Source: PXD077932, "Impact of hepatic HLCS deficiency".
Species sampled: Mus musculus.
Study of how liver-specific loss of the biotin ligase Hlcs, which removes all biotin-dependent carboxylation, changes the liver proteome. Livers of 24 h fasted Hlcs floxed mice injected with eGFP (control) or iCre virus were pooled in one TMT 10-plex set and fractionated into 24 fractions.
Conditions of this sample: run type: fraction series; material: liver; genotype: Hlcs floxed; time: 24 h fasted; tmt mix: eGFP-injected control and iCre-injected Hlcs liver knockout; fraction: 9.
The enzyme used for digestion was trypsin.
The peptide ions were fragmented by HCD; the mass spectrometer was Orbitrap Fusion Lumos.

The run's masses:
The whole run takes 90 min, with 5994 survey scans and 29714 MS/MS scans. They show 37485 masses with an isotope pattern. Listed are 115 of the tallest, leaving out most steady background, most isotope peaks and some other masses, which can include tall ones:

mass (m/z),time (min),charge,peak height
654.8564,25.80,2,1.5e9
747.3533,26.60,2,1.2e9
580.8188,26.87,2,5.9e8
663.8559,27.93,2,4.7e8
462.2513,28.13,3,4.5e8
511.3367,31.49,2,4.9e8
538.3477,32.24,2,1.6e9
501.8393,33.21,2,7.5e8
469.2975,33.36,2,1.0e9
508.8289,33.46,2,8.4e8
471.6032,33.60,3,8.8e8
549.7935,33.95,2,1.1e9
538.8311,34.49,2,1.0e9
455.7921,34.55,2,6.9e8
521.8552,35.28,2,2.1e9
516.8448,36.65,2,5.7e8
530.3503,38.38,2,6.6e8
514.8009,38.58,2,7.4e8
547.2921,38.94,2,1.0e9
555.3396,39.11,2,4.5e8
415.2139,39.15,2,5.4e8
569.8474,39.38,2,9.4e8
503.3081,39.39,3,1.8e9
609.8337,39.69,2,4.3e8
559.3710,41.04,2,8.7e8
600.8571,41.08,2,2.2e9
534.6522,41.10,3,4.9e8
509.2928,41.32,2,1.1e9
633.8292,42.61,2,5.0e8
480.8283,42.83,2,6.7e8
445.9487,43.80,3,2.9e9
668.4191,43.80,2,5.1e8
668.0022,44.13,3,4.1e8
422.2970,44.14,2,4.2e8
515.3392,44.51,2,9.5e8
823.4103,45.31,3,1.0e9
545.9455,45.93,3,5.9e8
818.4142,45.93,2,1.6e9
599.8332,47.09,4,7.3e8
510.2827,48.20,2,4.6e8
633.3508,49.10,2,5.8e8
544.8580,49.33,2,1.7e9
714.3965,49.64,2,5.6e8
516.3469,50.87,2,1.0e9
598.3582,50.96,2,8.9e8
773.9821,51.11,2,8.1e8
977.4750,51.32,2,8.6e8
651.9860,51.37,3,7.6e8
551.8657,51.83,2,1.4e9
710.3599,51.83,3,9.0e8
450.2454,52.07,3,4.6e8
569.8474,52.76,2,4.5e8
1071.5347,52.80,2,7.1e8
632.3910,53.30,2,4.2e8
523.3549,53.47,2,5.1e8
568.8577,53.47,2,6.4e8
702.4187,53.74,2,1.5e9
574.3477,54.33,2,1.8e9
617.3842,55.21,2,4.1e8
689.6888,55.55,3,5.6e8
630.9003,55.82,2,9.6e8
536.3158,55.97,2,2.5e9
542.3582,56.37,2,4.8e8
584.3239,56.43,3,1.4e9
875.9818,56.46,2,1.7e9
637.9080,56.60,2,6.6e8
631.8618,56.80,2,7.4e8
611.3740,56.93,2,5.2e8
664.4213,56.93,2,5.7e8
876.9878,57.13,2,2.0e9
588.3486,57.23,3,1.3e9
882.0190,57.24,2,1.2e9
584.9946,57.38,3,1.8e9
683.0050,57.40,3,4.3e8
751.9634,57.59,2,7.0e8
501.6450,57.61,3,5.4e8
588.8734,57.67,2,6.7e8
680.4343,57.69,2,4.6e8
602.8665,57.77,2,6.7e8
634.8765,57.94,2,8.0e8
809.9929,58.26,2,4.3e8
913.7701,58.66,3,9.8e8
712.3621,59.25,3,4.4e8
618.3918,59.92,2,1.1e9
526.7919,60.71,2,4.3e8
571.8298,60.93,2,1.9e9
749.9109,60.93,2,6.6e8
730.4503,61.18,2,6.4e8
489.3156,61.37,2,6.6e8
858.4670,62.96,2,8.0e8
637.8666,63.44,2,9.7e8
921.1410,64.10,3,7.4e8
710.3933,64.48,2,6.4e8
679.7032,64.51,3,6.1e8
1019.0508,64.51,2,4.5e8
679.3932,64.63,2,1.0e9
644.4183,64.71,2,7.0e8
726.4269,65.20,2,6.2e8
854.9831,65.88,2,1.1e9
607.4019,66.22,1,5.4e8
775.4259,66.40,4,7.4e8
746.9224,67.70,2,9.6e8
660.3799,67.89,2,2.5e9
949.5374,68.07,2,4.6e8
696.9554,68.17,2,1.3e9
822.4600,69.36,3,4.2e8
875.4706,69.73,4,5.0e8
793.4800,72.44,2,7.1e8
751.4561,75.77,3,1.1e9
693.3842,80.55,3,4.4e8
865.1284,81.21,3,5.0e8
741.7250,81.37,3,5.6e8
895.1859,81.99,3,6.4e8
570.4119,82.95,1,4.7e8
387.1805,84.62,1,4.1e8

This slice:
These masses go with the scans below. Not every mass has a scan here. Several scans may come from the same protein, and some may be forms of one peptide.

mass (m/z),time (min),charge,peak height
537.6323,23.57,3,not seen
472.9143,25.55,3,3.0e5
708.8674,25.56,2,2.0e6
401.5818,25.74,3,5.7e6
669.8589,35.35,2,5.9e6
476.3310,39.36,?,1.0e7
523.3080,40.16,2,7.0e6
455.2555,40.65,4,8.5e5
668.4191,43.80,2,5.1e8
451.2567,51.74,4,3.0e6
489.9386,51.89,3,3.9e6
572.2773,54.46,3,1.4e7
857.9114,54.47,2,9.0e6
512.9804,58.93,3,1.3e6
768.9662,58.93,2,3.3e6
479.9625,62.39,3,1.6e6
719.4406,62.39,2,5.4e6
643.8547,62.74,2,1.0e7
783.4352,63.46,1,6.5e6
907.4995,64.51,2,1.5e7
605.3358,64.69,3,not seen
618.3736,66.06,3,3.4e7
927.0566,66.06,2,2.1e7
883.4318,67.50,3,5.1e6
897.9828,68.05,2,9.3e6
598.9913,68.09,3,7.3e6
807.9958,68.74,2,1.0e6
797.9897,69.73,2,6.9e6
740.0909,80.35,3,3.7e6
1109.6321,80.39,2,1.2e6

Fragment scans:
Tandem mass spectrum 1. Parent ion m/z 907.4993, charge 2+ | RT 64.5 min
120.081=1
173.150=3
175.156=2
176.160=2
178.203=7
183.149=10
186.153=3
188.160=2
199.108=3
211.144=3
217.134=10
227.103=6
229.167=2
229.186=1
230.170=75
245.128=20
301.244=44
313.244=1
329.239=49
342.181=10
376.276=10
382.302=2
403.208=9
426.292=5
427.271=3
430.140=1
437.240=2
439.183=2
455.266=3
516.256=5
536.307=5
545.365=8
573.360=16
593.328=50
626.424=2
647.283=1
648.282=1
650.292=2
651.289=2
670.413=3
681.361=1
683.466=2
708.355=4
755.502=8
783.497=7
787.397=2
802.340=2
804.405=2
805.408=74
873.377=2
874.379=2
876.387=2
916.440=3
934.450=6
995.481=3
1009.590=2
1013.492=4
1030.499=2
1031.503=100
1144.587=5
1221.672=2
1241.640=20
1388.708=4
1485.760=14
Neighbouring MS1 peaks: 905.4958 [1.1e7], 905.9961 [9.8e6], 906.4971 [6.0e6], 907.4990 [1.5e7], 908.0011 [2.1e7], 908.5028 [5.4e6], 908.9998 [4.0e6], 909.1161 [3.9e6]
Proposed peptide: [+229.1629]-VPFPIPEPDGC[+57.0215]K[+229.1629]
Conf.: 0.99
Fragment matches:
376.276  y1
536.307  y2
593.328  y3
708.355  y4
805.408  y5
934.450  y6
1031.503  y7
516.256  y7(2+)
1144.587  y8
1241.640  y9
1388.708  y10
1485.760  y11
329.239  b1
426.292  b2
573.360  b3
670.413  b4
783.497  b5
1009.590  b7
1221.672  b9
787.397  y5-H2O
916.440  y6-H2O
1013.492  y7-H2O
301.244  a1
545.365  a3
755.502  a5
183.149  internal PI-CO
199.108  internal PE-CO
211.144  internal PI
217.134  internal PF-CO
227.103  internal PE
245.128  internal PF
342.181  internal PFP
430.140  internal PDGC[+57.0215]
437.240  internal PIPE
439.183  internal PEPD
455.266  internal PFPI
681.361  internal PFPIPE
120.081  Imm-F
230.170  cleaved tag

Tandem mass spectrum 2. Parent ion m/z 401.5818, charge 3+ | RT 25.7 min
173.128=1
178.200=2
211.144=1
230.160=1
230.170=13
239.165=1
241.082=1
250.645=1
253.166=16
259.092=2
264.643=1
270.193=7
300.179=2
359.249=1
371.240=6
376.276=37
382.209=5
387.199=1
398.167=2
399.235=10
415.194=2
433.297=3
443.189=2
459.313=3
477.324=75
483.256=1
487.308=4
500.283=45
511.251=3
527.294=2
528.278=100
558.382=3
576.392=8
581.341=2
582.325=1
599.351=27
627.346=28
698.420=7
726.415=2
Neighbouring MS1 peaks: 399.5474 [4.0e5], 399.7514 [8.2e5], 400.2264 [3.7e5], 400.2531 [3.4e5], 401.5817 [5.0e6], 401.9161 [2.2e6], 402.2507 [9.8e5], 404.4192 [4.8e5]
Proposed peptide: LREEVVTK[+229.1629]
Conf.: 0.99
Fragment matches:
376.276  y1
477.324  y2
239.165  y2(2+)
576.392  y3
270.193  b2
399.235  b3
528.278  b4
264.643  b4(2+)
627.346  b5
726.415  b6
359.249  y1-NH3
459.313  y2-H2O
230.160  y2-H2O(2+)
558.382  y3-H2O
253.166  b2-NH3
382.209  b3-NH3
511.251  b4-NH3
371.240  a3
500.283  a4
599.351  a5
698.420  a6
241.082  internal EE-H2O
259.092  internal EE
415.194  internal REE
230.170  cleaved tag

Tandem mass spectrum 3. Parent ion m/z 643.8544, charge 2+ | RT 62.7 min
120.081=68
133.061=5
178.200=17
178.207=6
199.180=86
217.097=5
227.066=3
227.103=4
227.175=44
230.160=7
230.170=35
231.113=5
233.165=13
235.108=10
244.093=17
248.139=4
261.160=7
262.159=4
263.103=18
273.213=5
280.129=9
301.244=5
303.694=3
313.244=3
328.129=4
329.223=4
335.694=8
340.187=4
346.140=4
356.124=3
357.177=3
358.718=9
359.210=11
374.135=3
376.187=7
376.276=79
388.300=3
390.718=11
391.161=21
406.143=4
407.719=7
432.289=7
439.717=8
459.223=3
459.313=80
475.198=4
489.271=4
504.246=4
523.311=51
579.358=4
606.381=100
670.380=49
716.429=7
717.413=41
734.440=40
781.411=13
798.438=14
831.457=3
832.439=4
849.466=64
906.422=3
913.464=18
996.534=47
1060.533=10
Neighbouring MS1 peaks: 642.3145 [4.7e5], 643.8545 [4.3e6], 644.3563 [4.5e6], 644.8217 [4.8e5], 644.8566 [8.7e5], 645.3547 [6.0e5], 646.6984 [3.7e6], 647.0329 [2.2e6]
Proposed peptide: LLFDQFM[+15.9949]K[+229.1629]
Conf.: 0.99
Fragment matches:
376.276  y1
523.311  y2
670.380  y3
798.438  y4
913.464  y5
1060.533  y6
227.175  b2
489.271  b4
459.313  y2-CH4SO
606.381  y3-CH4SO
734.440  y4-CH4SO
781.411  y4-NH3
849.466  y5-CH4SO
996.534  y6-CH4SO
199.180  a2
376.187  internal LFD
391.161  internal FDQ
504.246  internal LFDQ
120.081  Imm-F
230.170  cleaved tag

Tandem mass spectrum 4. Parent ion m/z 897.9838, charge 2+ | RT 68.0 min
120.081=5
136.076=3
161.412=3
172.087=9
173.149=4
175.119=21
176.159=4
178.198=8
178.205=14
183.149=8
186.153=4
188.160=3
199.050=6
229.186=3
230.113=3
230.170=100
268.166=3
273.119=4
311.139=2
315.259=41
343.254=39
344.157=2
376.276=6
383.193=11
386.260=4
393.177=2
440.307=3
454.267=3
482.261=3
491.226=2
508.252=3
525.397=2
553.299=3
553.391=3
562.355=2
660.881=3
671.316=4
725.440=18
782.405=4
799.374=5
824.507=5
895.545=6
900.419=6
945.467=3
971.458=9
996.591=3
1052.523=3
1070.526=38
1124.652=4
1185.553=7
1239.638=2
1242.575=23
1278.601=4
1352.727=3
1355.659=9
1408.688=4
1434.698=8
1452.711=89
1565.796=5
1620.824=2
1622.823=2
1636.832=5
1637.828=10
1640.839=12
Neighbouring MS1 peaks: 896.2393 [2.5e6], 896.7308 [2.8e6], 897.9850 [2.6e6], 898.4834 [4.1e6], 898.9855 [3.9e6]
Proposed peptide: [+229.1629]-LPIGDVATQYFADR
Conf.: 0.99
Fragment matches:
175.119  y1
508.252  y4
671.316  y5
799.374  y6
900.419  y7
971.458  y8
1070.526  y9
1185.553  y10
1242.575  y11
1355.659  y12
1452.711  y13
343.254  b1
440.307  b2
553.391  b3
725.440  b5
824.507  b6
895.545  b7
996.591  b8
1124.652  b9
273.119  y2-NH3
344.157  y3-NH3
491.226  y4-NH3
1052.523  y9-H2O
1434.698  y13-H2O
315.259  a1
525.397  a3
230.113  internal TQ
268.166  internal PIG
311.139  internal YF
383.193  internal PIGD
393.177  internal TQY
482.261  internal PIGDV
553.299  internal PIGDVA
120.081  Imm-F
136.076  Imm-Y
230.170  cleaved tag

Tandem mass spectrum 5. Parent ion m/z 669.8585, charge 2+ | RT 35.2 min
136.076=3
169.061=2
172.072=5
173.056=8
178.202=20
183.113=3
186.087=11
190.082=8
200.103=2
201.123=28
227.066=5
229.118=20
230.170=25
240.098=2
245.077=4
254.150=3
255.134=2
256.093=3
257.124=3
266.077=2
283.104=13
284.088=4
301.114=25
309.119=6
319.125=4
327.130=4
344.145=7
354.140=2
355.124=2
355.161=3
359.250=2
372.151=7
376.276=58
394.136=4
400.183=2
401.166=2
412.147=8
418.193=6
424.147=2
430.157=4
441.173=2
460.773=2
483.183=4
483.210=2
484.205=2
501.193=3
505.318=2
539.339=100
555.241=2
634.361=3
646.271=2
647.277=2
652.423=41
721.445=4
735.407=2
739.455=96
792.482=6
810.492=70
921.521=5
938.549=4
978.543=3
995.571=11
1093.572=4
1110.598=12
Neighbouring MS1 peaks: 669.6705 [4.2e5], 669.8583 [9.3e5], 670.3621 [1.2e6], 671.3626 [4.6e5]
Proposed peptide: VEDGQASLYK[+229.1629]
Conf.: 0.99
Fragment matches:
376.276  y1
539.339  y2
652.423  y3
739.455  y4
810.492  y5
938.549  y6
995.571  y7
1110.598  y8
229.118  b2
344.145  b3
401.166  b4
359.250  y1-NH3
721.445  y4-H2O
792.482  y5-H2O
921.521  y6-NH3
460.773  y6-H2O(2+)
978.543  y7-NH3
1093.572  y8-NH3
201.123  a2
173.056  internal DG
186.087  internal GQ
200.103  internal QA
227.066  internal ED-H2O
245.077  internal ED
257.124  internal GQA
301.114  internal DGQ
372.151  internal DGQA
430.157  internal EDGQ
136.076  Imm-Y
230.170  cleaved tag

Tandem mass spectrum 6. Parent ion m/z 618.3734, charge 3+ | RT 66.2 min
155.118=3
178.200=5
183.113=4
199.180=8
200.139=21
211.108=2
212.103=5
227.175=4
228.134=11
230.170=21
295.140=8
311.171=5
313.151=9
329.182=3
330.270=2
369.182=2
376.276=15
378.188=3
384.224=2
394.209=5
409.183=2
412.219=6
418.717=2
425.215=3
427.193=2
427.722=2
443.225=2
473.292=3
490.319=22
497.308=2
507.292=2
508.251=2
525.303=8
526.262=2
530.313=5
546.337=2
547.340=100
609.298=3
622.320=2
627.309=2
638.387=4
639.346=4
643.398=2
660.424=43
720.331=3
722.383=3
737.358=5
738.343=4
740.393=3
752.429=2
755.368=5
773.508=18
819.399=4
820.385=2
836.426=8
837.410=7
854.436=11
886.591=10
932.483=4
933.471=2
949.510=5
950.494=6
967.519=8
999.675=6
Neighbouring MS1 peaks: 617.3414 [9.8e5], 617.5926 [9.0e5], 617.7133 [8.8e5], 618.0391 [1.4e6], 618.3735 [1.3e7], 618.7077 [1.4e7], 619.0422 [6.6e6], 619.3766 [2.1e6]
Proposed peptide: NLTNPNTVIILIGNK[+229.1629]
Conf.: 0.99
Fragment matches:
376.276  y1
490.319  y2
547.340  y3
660.424  y4
773.508  y5
886.591  y6
999.675  y7
228.134  b2
329.182  b3
443.225  b4
755.368  b7
854.436  b8
967.519  b9
473.292  y2-NH3
530.313  y3-NH3
643.398  y4-NH3
211.108  b2-NH3
311.171  b3-H2O
425.215  b4-H2O
737.358  b7-H2O
738.343  b7-NH3
836.426  b8-H2O
837.410  b8-NH3
949.510  b9-H2O
950.494  b9-NH3
200.139  a2
199.180  internal II-CO
212.103  internal NP
227.175  internal II
295.140  internal TNP-H2O
313.151  internal TNP
412.219  internal PNTV
427.193  internal TNPN
525.303  internal PNTVI
638.387  internal PNTVII
230.170  cleaved tag

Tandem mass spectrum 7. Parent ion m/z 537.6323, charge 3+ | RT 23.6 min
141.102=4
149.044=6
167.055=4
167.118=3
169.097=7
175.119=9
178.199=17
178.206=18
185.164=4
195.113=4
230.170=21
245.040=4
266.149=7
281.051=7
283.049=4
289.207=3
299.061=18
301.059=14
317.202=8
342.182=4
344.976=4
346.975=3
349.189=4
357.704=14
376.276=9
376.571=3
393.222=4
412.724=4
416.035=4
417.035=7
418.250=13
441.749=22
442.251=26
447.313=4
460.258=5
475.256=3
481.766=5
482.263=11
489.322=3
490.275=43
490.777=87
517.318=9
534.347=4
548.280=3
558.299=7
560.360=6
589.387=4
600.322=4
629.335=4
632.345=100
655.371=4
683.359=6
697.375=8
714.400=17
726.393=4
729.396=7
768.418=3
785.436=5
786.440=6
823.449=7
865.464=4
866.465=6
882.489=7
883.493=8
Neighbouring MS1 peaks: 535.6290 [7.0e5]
Proposed peptide: [+229.1629]-STVDPPAPSAGR[+14.0157]GR
Conf.: 0.85
Other candidates: none of these (0.15)
Fragment matches:
175.119  y1
714.400  y7
357.704  y7(2+)
785.436  y8
393.222  y8(2+)
882.489  y9
441.749  y9(2+)
490.275  y10(2+)
317.202  b1
418.250  b2
517.318  b3
632.345  b4
729.396  b5
442.251  y4-NH3
600.322  y6-NH3
697.375  y7-NH3
349.189  y7-NH3(2+)
768.418  y8-NH3
865.464  y9-NH3
481.766  y10-NH3(2+)
289.207  a1
489.322  a3
141.102  internal PA-CO
167.118  internal PP-CO
169.097  internal PA
195.113  internal PP
266.149  internal PPA
230.170  cleaved tag
883.493  y9 isotope

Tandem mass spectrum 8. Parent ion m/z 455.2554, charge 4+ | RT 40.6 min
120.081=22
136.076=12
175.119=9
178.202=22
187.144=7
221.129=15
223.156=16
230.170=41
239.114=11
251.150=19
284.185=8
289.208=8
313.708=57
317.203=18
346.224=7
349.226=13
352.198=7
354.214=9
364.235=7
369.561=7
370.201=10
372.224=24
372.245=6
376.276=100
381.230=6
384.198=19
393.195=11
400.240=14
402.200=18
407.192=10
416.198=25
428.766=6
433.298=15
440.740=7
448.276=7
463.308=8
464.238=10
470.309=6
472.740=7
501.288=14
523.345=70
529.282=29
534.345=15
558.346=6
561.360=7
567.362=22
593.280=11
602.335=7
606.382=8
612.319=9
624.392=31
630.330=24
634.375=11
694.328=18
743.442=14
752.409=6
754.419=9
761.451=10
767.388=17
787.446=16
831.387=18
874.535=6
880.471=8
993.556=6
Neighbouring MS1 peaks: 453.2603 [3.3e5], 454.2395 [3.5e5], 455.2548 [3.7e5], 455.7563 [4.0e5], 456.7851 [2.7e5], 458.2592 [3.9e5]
Proposed peptide: [+229.1629]-SM[+15.9949]ETHIIHTFK[+229.1629]
Conf.: 0.99
Fragment matches:
376.276  y1
523.345  y2
624.392  y3
761.451  y4
381.230  y4(2+)
874.535  y5
317.203  b1
464.238  b2
593.280  b3
694.328  b4
831.387  b5
416.198  b5(2+)
472.740  b6(2+)
529.282  b7(2+)
606.382  y3-H2O
743.442  y4-H2O
372.224  y4-H2O(2+)
428.766  y5-H2O(2+)
400.240  b2-CH4SO
630.330  b4-CH4SO
767.388  b5-CH4SO
407.192  b5-H2O(2+)
880.471  b6-CH4SO
993.556  b7-CH4SO
289.208  a1
223.156  internal HI-CO
239.114  internal TH
251.150  internal HI
352.198  internal THI
364.235  internal HII
120.081  Imm-F
230.170  cleaved tag

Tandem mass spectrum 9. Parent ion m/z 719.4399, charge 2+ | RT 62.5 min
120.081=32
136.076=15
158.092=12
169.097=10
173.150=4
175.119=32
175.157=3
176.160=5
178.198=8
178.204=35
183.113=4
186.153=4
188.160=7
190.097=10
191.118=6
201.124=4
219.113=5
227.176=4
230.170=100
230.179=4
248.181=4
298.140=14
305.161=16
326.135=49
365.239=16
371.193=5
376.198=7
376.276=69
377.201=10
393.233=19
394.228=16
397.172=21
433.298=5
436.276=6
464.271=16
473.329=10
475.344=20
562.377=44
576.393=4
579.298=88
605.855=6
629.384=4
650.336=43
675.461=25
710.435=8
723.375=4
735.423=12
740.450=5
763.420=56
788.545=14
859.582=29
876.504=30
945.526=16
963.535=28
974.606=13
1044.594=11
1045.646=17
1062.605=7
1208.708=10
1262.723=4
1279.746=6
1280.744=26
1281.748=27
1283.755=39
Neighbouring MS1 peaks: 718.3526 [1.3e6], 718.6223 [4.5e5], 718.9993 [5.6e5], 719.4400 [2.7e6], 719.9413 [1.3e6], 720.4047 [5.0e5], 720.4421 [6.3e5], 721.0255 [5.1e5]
Proposed peptide: [+229.1629]-YADALLSVK[+229.1629]
Conf.: 0.99
Fragment matches:
376.276  y1
475.344  y2
562.377  y3
675.461  y4
788.545  y5
859.582  y6
974.606  y7
1045.646  y8
393.233  b1
464.271  b2
579.298  b3
650.336  b4
763.420  b5
876.504  b6
963.535  b7
1062.605  b8
945.526  b7-H2O
1044.594  b8-H2O
365.239  a1
436.276  a2
735.423  a5
710.435  p-H2O(2+)
183.113  internal LS-H2O
201.124  internal LS
227.176  internal LL
371.193  internal ADAL
136.076  Imm-Y
230.170  cleaved tag

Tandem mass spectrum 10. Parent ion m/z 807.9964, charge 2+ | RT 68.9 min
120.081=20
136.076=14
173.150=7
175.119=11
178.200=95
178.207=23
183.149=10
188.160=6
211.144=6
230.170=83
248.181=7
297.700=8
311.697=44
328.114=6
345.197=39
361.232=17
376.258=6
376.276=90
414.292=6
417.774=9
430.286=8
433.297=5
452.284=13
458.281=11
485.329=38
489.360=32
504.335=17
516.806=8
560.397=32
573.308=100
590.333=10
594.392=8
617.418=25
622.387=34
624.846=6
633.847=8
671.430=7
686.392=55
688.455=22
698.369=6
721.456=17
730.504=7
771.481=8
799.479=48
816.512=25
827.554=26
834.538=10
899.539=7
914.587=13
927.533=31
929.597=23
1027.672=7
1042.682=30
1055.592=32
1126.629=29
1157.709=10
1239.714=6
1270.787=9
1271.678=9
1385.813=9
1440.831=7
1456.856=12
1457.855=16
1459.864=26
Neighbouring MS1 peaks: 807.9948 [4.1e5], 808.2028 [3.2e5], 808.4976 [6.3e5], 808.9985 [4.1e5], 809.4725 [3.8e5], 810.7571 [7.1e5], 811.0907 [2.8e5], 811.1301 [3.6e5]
Proposed peptide: [+229.1629]-DLDLLQQALK[+229.1629]
Conf.: 0.99
Fragment matches:
376.276  y1
489.360  y2
560.397  y3
688.455  y4
816.512  y5
929.597  y6
1042.682  y7
1157.709  y8
1270.787  y9
345.197  b1
458.281  b2
573.308  b3
686.392  b4
799.479  b5
927.533  b6
1055.592  b7
1126.629  b8
1239.714  b9
671.430  y4-NH3
430.286  a2
771.481  a5
899.539  a6
230.170  cleaved tag
Probable second peptide in the scan: [+229.1629]-ALAHVLSEESELSPLLQK[+229.1629] (3+), giving b2 414.292, b3 485.329, y2 504.335, y3 617.418, b4 622.387, b5 721.456, y4 730.504, y5 827.554, b6 834.538, y6 914.587, y7 1027.672

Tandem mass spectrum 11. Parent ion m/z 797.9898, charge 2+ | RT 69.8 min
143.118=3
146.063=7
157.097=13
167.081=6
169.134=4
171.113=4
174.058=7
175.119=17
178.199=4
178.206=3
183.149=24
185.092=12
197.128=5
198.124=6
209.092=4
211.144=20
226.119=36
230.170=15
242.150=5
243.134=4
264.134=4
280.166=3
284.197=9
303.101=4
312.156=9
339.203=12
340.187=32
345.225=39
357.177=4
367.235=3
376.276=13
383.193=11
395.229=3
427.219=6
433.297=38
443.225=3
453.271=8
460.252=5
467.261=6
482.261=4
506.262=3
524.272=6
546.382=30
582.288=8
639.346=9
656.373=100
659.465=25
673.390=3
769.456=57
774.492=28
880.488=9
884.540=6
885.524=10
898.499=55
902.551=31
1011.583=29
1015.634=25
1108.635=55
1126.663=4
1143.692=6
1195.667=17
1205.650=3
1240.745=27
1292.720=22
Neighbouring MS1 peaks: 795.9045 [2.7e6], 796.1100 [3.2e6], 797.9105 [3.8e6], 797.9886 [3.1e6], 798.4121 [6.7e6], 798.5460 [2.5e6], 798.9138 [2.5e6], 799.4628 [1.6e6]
Proposed peptide: LGIAPQIQDLLGK[+229.1629]
Conf.: 0.99
Fragment matches:
376.276  y1
433.297  y2
546.382  y3
659.465  y4
774.492  y5
902.551  y6
1015.634  y7
1143.692  y8
1240.745  y9
171.113  b2
284.197  b3
884.540  y6-H2O
885.524  y6-NH3
1126.663  y8-NH3
143.118  a2
242.150  internal GIA
339.203  internal PQI
357.177  internal IQD
467.261  internal PQIQ
582.288  internal PQIQD
230.170  cleaved tag

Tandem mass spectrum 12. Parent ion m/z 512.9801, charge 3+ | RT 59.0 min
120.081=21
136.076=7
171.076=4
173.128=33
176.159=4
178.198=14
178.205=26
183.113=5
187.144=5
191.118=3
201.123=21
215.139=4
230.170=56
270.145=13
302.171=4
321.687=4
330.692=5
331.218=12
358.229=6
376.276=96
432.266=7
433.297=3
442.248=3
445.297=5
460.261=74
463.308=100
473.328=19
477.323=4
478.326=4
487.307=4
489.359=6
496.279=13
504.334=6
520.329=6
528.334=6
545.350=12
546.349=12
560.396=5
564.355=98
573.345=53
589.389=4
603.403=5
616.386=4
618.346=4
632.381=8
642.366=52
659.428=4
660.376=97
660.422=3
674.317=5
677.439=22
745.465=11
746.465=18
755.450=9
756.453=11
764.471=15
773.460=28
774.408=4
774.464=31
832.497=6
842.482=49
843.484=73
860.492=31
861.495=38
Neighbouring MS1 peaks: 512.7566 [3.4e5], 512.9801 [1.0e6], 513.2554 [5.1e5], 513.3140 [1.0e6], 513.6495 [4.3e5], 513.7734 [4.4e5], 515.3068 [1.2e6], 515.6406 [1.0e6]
Proposed peptide: [+229.1629]-TEISLSLTSK[+229.1629]
Conf.: 0.99
Fragment matches:
376.276  y1
463.308  y2
564.355  y3
677.439  y4
764.471  y5
331.218  b1
460.261  b2
573.345  b3
660.376  b4
773.460  b5
860.492  b6
445.297  y2-H2O
546.349  y3-H2O
659.428  y4-H2O
746.465  y5-H2O
442.248  b2-H2O
642.366  b4-H2O
755.450  b5-H2O
842.482  b6-H2O
432.266  a2
545.350  a3
632.381  a4
745.465  a5
832.497  a6
173.128  internal IS-CO
183.113  internal IS-H2O
187.144  internal LT-CO
201.123  internal IS
215.139  internal LT
302.171  internal SLT
230.170  cleaved tag

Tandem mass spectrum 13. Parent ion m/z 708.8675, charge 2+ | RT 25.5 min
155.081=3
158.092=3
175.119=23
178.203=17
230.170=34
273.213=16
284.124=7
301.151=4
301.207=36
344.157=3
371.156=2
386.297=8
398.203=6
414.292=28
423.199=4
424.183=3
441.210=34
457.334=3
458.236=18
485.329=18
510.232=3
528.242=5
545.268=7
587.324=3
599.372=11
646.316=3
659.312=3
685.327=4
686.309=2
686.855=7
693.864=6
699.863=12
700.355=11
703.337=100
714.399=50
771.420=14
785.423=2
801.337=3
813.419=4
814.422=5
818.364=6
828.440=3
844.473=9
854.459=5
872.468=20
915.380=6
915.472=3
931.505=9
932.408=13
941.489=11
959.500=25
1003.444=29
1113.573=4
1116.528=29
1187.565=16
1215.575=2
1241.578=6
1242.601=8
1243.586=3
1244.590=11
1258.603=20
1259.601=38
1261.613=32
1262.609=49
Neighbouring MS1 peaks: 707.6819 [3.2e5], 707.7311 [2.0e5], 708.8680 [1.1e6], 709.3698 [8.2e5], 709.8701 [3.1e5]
Proposed peptide: [+229.1629]-ALANDGTSPGER
Conf.: 0.99
Fragment matches:
175.119  y1
458.236  y4
545.268  y5
646.316  y6
703.337  y7
818.364  y8
932.408  y9
1003.444  y10
1116.528  y11
301.207  b1
414.292  b2
485.329  b3
599.372  b4
714.399  b5
771.420  b6
872.468  b7
959.500  b8
1113.573  b10
158.092  y1-NH3
344.157  y3-NH3
441.210  y4-NH3
528.242  y5-NH3
685.327  y7-H2O
686.309  y7-NH3
801.337  y8-NH3
915.380  y9-NH3
854.459  b7-H2O
941.489  b8-H2O
273.213  a1
386.297  a2
457.334  a3
844.473  a7
931.505  a8
699.863  p-H2O(2+)
700.355  p-NH3(2+)
155.081  internal PG
284.124  internal PGE
371.156  internal SPGE
230.170  cleaved tag

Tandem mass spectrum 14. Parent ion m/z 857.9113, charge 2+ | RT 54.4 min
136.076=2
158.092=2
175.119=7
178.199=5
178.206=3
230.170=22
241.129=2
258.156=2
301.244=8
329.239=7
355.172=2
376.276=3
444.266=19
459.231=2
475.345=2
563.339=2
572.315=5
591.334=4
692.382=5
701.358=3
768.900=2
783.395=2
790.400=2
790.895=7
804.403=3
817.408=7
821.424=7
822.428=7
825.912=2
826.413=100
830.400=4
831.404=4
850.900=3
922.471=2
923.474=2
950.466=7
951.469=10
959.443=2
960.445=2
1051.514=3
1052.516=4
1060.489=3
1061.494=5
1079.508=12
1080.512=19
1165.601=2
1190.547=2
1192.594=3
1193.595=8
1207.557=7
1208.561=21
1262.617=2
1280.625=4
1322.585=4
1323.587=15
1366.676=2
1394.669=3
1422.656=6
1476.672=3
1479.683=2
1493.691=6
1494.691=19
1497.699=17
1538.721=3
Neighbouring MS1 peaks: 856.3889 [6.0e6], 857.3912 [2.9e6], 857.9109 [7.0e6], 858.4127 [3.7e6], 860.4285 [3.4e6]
Proposed peptide: [+229.1629]-VDFTEEEISNM[+15.9949]R
Conf.: 0.99
Fragment matches:
175.119  y1
329.239  b1
444.266  b2
591.334  b3
692.382  b4
821.424  b5
950.466  b6
1079.508  b7
1192.594  b8
158.092  y1-NH3
258.156  y2-CH4SO
459.231  y4-CH4SO
572.315  y5-CH4SO
701.358  y6-CH4SO
830.400  y7-CH4SO
959.443  y8-CH4SO
1060.489  y9-CH4SO
1207.557  y10-CH4SO
1322.585  y11-CH4SO
1061.494  b7-H2O
301.244  a1
563.339  a3
922.471  a6
1051.514  a7
825.912  p-CH4SO(2+)
230.170  cleaved tag
822.428  b5 isotope
923.474  a6 isotope

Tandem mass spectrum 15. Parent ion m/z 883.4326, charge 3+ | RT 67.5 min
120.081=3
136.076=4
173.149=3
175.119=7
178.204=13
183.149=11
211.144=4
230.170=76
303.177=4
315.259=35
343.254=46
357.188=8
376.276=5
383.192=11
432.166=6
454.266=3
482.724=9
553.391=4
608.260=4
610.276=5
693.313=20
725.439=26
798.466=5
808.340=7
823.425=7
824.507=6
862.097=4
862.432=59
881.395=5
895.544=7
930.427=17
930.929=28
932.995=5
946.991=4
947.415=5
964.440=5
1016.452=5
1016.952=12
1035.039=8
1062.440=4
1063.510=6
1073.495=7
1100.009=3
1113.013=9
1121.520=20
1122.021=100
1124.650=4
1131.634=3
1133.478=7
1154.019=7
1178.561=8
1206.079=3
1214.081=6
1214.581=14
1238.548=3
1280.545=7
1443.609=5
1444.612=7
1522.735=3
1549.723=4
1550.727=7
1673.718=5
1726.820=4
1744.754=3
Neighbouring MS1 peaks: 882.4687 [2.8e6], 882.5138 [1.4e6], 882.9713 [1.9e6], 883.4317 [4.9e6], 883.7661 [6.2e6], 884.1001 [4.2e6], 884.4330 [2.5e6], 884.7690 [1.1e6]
Against scan 4, the neutral mass is about 853.32 Da heavier. Recurring here: scan 4's b1, b3, b5, b6, b7, b9 and y1.
Proposed peptide: [+229.1629]-LPIGDVATQYFADRDM[+15.9949]FC[+57.0215]AGR
Conf.: 0.90
Fragment matches:
175.119  y1
303.177  y3
610.276  y5
343.254  b1
553.391  b3
725.439  b5
824.507  b6
895.544  b7
1124.650  b9
693.313  y6-CH4SO
808.340  y7-CH4SO
964.440  y8-CH4SO
315.259  a1
862.097  p-CH4SO(3+)
383.192  internal PIGD
120.081  Imm-F
136.076  Imm-Y
230.170  cleaved tag

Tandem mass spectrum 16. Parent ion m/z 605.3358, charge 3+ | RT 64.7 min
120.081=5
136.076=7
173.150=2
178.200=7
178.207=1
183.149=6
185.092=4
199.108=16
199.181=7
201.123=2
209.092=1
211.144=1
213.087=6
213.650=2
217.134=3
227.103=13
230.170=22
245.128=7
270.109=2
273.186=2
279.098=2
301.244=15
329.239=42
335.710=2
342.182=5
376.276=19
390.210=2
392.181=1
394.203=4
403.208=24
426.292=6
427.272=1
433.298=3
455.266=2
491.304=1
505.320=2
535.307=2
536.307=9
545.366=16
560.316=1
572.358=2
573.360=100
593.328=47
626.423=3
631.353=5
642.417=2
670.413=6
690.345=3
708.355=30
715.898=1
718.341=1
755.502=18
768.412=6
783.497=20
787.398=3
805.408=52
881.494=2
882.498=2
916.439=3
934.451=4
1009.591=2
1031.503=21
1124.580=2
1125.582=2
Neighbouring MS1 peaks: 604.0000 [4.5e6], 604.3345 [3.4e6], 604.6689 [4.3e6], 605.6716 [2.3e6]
The same neutral mass as scan 1, in a different charge state and at about the same time. Recurring here: scan 1's b7, y1, y2, y3, y4, y5, y6 and y7.
Proposed peptide: [+229.1629]-VPFPIPEPDGC[+57.0215]K[+229.1629]
Conf.: 0.99
Fragment matches:
376.276  y1
536.307  y2
593.328  y3
708.355  y4
805.408  y5
403.208  y5(2+)
934.451  y6
1031.503  y7
329.239  b1
426.292  b2
573.360  b3
670.413  b4
783.497  b5
1009.591  b7
690.345  y4-H2O
787.398  y5-H2O
394.203  y5-H2O(2+)
916.439  y6-H2O
301.244  a1
545.366  a3
642.417  a4
755.502  a5
183.149  internal PI-CO
185.092  internal PD-CO
199.108  internal PE-CO
209.092  internal PE-H2O
211.144  internal PI
213.087  internal PD
217.134  internal PF-CO
227.103  internal PE
245.128  internal PF
270.109  internal PDG
342.182  internal PFP
455.266  internal PFPI
120.081  Imm-F
230.170  cleaved tag

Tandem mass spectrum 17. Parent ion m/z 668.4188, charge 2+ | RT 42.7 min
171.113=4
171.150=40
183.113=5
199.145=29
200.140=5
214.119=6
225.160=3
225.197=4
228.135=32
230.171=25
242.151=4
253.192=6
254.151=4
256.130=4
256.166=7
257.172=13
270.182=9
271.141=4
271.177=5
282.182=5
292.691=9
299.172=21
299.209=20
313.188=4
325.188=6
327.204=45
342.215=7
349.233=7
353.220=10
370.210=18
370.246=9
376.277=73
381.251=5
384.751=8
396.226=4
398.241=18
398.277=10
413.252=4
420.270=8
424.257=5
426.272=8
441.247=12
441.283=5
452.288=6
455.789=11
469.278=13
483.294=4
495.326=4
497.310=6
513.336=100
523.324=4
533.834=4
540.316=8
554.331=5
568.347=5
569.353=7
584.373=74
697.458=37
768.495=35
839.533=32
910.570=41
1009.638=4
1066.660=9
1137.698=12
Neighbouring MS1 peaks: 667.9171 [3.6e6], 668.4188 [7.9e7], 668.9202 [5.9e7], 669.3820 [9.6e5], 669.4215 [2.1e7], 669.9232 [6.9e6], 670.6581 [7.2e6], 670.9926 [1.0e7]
Proposed peptide: no reliable match

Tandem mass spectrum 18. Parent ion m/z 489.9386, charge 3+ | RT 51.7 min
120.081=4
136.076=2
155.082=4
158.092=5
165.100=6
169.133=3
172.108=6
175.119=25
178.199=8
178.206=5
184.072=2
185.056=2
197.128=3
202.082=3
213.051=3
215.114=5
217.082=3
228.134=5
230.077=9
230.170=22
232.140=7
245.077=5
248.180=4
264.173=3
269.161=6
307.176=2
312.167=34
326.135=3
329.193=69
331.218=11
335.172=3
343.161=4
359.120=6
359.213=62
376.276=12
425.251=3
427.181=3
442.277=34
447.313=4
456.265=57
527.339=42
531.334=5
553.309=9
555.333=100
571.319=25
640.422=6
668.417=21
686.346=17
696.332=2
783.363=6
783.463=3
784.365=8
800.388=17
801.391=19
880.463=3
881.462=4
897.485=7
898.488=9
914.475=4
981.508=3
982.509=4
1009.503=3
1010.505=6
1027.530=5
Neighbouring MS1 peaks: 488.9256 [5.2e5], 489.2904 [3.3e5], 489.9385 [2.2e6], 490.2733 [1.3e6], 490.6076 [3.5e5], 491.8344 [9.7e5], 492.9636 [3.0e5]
Proposed peptide: [+229.1629]-EPVLNDELPGR
Conf.: 0.99
Fragment matches:
175.119  y1
232.140  y2
329.193  y3
165.100  y3(2+)
442.277  y4
571.319  y5
686.346  y6
800.388  y7
359.213  b1
456.265  b2
555.333  b3
668.417  b4
897.485  b6
158.092  y1-NH3
215.114  y2-NH3
312.167  y3-NH3
425.251  y4-NH3
553.309  y5-H2O
783.363  y7-NH3
880.463  b6-NH3
1009.503  b7-NH3
331.218  a1
527.339  a3
640.422  a4
155.082  internal PG
169.133  internal PV-CO
197.128  internal PV
202.082  internal ND-CO
217.082  internal DE-CO
228.134  internal LN
230.077  internal ND
245.077  internal DE
343.161  internal LND
359.120  internal NDE
230.170  cleaved tag

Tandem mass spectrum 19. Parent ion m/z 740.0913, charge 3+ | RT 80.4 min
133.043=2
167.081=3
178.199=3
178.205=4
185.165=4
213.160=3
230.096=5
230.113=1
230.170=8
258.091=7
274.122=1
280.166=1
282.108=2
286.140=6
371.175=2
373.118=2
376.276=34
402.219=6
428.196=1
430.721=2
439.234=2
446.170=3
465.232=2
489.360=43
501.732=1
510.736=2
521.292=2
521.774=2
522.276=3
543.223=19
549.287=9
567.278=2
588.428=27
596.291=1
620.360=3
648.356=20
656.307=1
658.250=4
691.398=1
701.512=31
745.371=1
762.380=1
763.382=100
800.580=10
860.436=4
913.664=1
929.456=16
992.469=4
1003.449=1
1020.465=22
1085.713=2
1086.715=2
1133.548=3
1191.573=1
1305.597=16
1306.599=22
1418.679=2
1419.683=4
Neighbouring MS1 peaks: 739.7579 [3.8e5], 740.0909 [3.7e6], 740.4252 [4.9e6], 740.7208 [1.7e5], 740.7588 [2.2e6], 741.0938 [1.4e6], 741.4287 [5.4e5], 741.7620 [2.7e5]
Proposed peptide: [+229.1629]-GDFVDPC[+57.0215]LGDLVLVLK[+229.1629]
Conf.: 0.99
Fragment matches:
376.276  y1
489.360  y2
588.428  y3
701.512  y4
800.580  y5
913.664  y6
1085.713  y8
402.219  b2
549.287  b3
648.356  b4
763.382  b5
860.436  b6
1020.465  b7
1133.548  b8
1305.597  b10
1418.679  b11
745.371  b5-H2O
521.292  a3
620.360  a4
992.469  a7
185.165  internal LV-CO
213.160  internal LV
230.096  internal PC[+57.0215]-CO
258.091  internal PC[+57.0215]
274.122  internal C[+57.0215]L
286.140  internal LGD
371.175  internal PC[+57.0215]L
373.118  internal DPC[+57.0215]
428.196  internal PC[+57.0215]LG
446.170  internal C[+57.0215]LGD
543.223  internal PC[+57.0215]LGD
656.307  internal PC[+57.0215]LGDL
133.043  Imm-C(cam)
230.170  cleaved tag
1086.715  y8 isotope
1306.599  b10 isotope

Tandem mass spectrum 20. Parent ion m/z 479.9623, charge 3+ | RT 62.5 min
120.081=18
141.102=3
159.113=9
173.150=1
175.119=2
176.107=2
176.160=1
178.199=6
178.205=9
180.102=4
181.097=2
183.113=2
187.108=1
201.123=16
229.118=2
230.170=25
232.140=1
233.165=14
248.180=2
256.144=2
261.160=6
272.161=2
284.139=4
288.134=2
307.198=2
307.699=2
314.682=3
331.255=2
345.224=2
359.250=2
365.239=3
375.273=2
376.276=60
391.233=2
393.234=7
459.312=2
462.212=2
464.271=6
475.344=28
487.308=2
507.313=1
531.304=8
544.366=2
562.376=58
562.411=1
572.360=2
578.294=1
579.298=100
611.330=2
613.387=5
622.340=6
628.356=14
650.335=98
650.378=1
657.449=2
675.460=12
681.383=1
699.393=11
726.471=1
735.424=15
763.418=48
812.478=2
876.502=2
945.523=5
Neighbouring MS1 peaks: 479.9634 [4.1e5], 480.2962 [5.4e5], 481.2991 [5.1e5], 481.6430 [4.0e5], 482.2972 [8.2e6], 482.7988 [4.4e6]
Same neutral mass as scan 9, in a different charge state and at about the same time. Shared peaks include that scan's b3, b4, b5, b6, y1, y2, y3 and y4.
Proposed peptide: [+229.1629]-YADALLSVK[+229.1629]
Conf.: 0.99
Fragment matches:
376.276  y1
475.344  y2
562.376  y3
675.460  y4
393.234  b1
464.271  b2
579.298  b3
650.335  b4
763.418  b5
876.502  b6
359.250  y1-NH3
544.366  y3-H2O
657.449  y4-H2O
945.523  b7-H2O
365.239  a1
622.340  a4
735.424  a5
159.113  internal SV-CO
183.113  internal LS-H2O
187.108  internal SV
201.123  internal LS
230.170  cleaved tag

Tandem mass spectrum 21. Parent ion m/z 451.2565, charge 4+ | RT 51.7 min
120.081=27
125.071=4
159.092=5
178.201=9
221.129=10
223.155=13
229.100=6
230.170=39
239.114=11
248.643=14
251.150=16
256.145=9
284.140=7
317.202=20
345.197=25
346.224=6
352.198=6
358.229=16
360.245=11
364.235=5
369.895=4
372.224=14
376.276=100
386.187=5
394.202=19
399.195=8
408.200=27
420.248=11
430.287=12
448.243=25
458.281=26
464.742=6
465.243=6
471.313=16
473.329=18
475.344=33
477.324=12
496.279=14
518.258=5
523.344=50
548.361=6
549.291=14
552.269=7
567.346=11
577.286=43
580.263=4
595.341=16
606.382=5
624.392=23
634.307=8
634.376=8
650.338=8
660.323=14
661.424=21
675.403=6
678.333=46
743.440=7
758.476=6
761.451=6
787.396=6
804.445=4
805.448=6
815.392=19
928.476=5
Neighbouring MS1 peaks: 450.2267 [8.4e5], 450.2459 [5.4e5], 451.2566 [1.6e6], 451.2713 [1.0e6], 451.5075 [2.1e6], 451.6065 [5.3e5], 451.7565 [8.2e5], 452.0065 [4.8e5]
Compared with scan 8, this peptide measures about 16.00 Da lighter. Recurring here: scan 8's b1, y1, y2, y3 and y4. Shifted by that mass, divided by the ion's charge: scan 8's b2 to 448.243, b3 to 577.286, b4 to 678.333, b5 to 815.392, b5(2+) to 408.200.
Proposed peptide: [+229.1629]-SMETHIIHTFK[+229.1629]
Conf.: 0.99
Fragment matches:
376.276  y1
523.344  y2
624.392  y3
761.451  y4
317.202  b1
448.243  b2
577.286  b3
678.333  b4
815.392  b5
408.200  b5(2+)
928.476  b6
464.742  b6(2+)
606.382  y3-H2O
743.440  y4-H2O
372.224  y4-H2O(2+)
660.323  b4-H2O
399.195  b5-H2O(2+)
420.248  a2
549.291  a3
650.338  a4
787.396  a5
223.155  internal HI-CO
239.114  internal TH
251.150  internal HI
352.198  internal THI
364.235  internal HII
120.081  Imm-F
230.170  cleaved tag
465.243  b6(2+) isotope

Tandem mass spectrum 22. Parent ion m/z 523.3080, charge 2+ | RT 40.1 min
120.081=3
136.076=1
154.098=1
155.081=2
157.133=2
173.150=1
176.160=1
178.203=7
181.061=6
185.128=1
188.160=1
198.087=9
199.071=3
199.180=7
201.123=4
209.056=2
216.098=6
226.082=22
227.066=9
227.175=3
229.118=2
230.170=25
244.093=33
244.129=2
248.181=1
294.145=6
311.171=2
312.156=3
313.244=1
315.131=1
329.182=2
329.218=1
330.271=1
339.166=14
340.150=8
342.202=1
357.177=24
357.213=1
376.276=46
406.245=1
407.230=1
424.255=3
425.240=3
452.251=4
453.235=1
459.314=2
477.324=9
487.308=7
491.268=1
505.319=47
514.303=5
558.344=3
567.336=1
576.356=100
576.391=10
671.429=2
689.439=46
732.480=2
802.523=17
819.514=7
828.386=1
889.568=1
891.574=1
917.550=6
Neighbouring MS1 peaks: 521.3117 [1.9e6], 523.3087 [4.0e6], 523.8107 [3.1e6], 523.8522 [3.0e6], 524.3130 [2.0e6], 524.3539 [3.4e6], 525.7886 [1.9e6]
Proposed peptide: QDLLAEK[+229.1629]
Conf.: 0.99
Fragment matches:
376.276  y1
505.319  y2
576.356  y3
689.439  y4
802.523  y5
917.550  y6
244.093  b2
357.177  b3
487.308  y2-H2O
558.344  y3-H2O
671.429  y4-H2O
226.082  b2-H2O
227.066  b2-NH3
339.166  b3-H2O
340.150  b3-NH3
452.251  b4-H2O
453.235  b4-NH3
216.098  a2
329.182  a3
514.303  p-H2O(2+)
157.133  internal LA-CO
185.128  internal LA
199.180  internal LL-CO
201.123  internal DL-CO
227.175  internal LL
229.118  internal DL
342.202  internal DLL
230.170  cleaved tag

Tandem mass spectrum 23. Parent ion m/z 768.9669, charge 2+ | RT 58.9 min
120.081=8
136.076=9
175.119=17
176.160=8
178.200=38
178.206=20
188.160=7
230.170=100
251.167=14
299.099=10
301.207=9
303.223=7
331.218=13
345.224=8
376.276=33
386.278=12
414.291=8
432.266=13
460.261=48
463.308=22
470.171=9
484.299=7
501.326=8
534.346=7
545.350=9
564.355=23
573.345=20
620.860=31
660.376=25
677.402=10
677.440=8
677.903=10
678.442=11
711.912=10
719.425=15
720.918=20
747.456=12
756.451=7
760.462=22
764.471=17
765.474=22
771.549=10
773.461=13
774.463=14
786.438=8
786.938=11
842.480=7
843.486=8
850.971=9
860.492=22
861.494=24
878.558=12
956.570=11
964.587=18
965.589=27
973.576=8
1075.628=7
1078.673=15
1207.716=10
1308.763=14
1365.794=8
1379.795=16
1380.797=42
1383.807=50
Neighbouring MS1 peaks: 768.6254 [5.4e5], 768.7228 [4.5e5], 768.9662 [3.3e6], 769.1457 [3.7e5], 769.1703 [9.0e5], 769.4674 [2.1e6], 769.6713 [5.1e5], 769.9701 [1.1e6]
The same neutral mass as scan 12, in a different charge state and at about the same time. Shared peaks include that scan's b4, b5, b6, y1, y2, y3, y4 and y5.
Proposed peptide: [+229.1629]-TEISLSLTSK[+229.1629]
Conf.: 0.99
Fragment matches:
376.276  y1
463.308  y2
564.355  y3
677.440  y4
764.471  y5
964.587  y7
331.218  b1
460.261  b2
573.345  b3
660.376  b4
773.461  b5
860.492  b6
973.576  b7
842.480  b6-H2O
303.223  a1
432.266  a2
545.350  a3
230.170  cleaved tag
861.494  b6 isotope

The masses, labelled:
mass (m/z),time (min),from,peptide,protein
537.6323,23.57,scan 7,[+229.1629]-STVDPPAPSAGR[+14.0157]GR,Cct7
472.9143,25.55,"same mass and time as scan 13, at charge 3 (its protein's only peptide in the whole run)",[+229.1629]-ALANDGTSPGER,Sh2b1 (rests on one peptide)
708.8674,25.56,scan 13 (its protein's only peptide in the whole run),[+229.1629]-ALANDGTSPGER,Sh2b1 (rests on one peptide)
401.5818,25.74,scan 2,LREEVVTK[+229.1629],Iqgap2
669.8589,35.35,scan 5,VEDGQASLYK[+229.1629],Fmo1
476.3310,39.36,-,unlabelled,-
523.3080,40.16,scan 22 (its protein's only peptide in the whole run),QDLLAEK[+229.1629],Gnas (rests on one peptide)
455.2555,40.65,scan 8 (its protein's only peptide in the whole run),[+229.1629]-SM[+15.9949]ETHIIHTFK[+229.1629],Rfk (rests on one peptide)
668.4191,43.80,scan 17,unlabelled,-
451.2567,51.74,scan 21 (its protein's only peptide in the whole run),[+229.1629]-SMETHIIHTFK[+229.1629],Rfk (rests on one peptide)
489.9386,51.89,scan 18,[+229.1629]-EPVLNDELPGR,Fmo1
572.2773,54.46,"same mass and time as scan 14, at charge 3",[+229.1629]-VDFTEEEISNM[+15.9949]R,Iqgap2
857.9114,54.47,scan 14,[+229.1629]-VDFTEEEISNM[+15.9949]R,Iqgap2
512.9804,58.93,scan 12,[+229.1629]-TEISLSLTSK[+229.1629],Iqgap2
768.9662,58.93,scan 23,[+229.1629]-TEISLSLTSK[+229.1629],Iqgap2
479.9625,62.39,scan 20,[+229.1629]-YADALLSVK[+229.1629],Iqgap2
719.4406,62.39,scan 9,[+229.1629]-YADALLSVK[+229.1629],Iqgap2
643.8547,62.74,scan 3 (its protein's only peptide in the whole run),LLFDQFM[+15.9949]K[+229.1629],Them4 (rests on one peptide)
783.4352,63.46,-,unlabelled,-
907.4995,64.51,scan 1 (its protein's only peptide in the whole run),[+229.1629]-VPFPIPEPDGC[+57.0215]K[+229.1629],Npc2 (rests on one peptide)
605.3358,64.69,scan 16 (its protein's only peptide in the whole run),[+229.1629]-VPFPIPEPDGC[+57.0215]K[+229.1629],Npc2 (rests on one peptide)
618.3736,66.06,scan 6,NLTNPNTVIILIGNK[+229.1629],Rab14
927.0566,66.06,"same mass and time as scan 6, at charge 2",NLTNPNTVIILIGNK[+229.1629],Rab14
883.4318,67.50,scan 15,[+229.1629]-LPIGDVATQYFADRDM[+15.9949]FC[+57.0215]AGR,Cct7
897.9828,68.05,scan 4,[+229.1629]-LPIGDVATQYFADR,Cct7
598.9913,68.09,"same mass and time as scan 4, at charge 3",[+229.1629]-LPIGDVATQYFADR,Cct7
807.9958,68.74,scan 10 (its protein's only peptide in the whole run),[+229.1629]-DLDLLQQALK[+229.1629],Cemip2 (rests on one peptide)
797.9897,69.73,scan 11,LGIAPQIQDLLGK[+229.1629],Iqgap2
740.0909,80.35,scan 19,[+229.1629]-GDFVDPC[+57.0215]LGDLVLVLK[+229.1629],Faah
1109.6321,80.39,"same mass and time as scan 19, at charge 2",[+229.1629]-GDFVDPC[+57.0215]LGDLVLVLK[+229.1629],Faah

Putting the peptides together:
- Scans 2, 9, 11, 12, 14, 20 and 23: 5 peptides of Ras GTPase-activating-like protein IQGAP2 (Iqgap2, Q3UQ44). These scans cover residues 159-183, 412-420, 807-814 and 1276-1285 of its 1575 residues.
- Scans 4, 7 and 15: 3 peptides of T-complex protein 1 subunit eta (Cct7, P80313). These scans cover residues 293-313 and 525-538 of its 544 residues.
- Scans 5 and 18: 2 peptides of Flavin-containing monooxygenase 1 (Fmo1, P50285). These scans cover residues 281-291 and 345-354 of its 532 residues.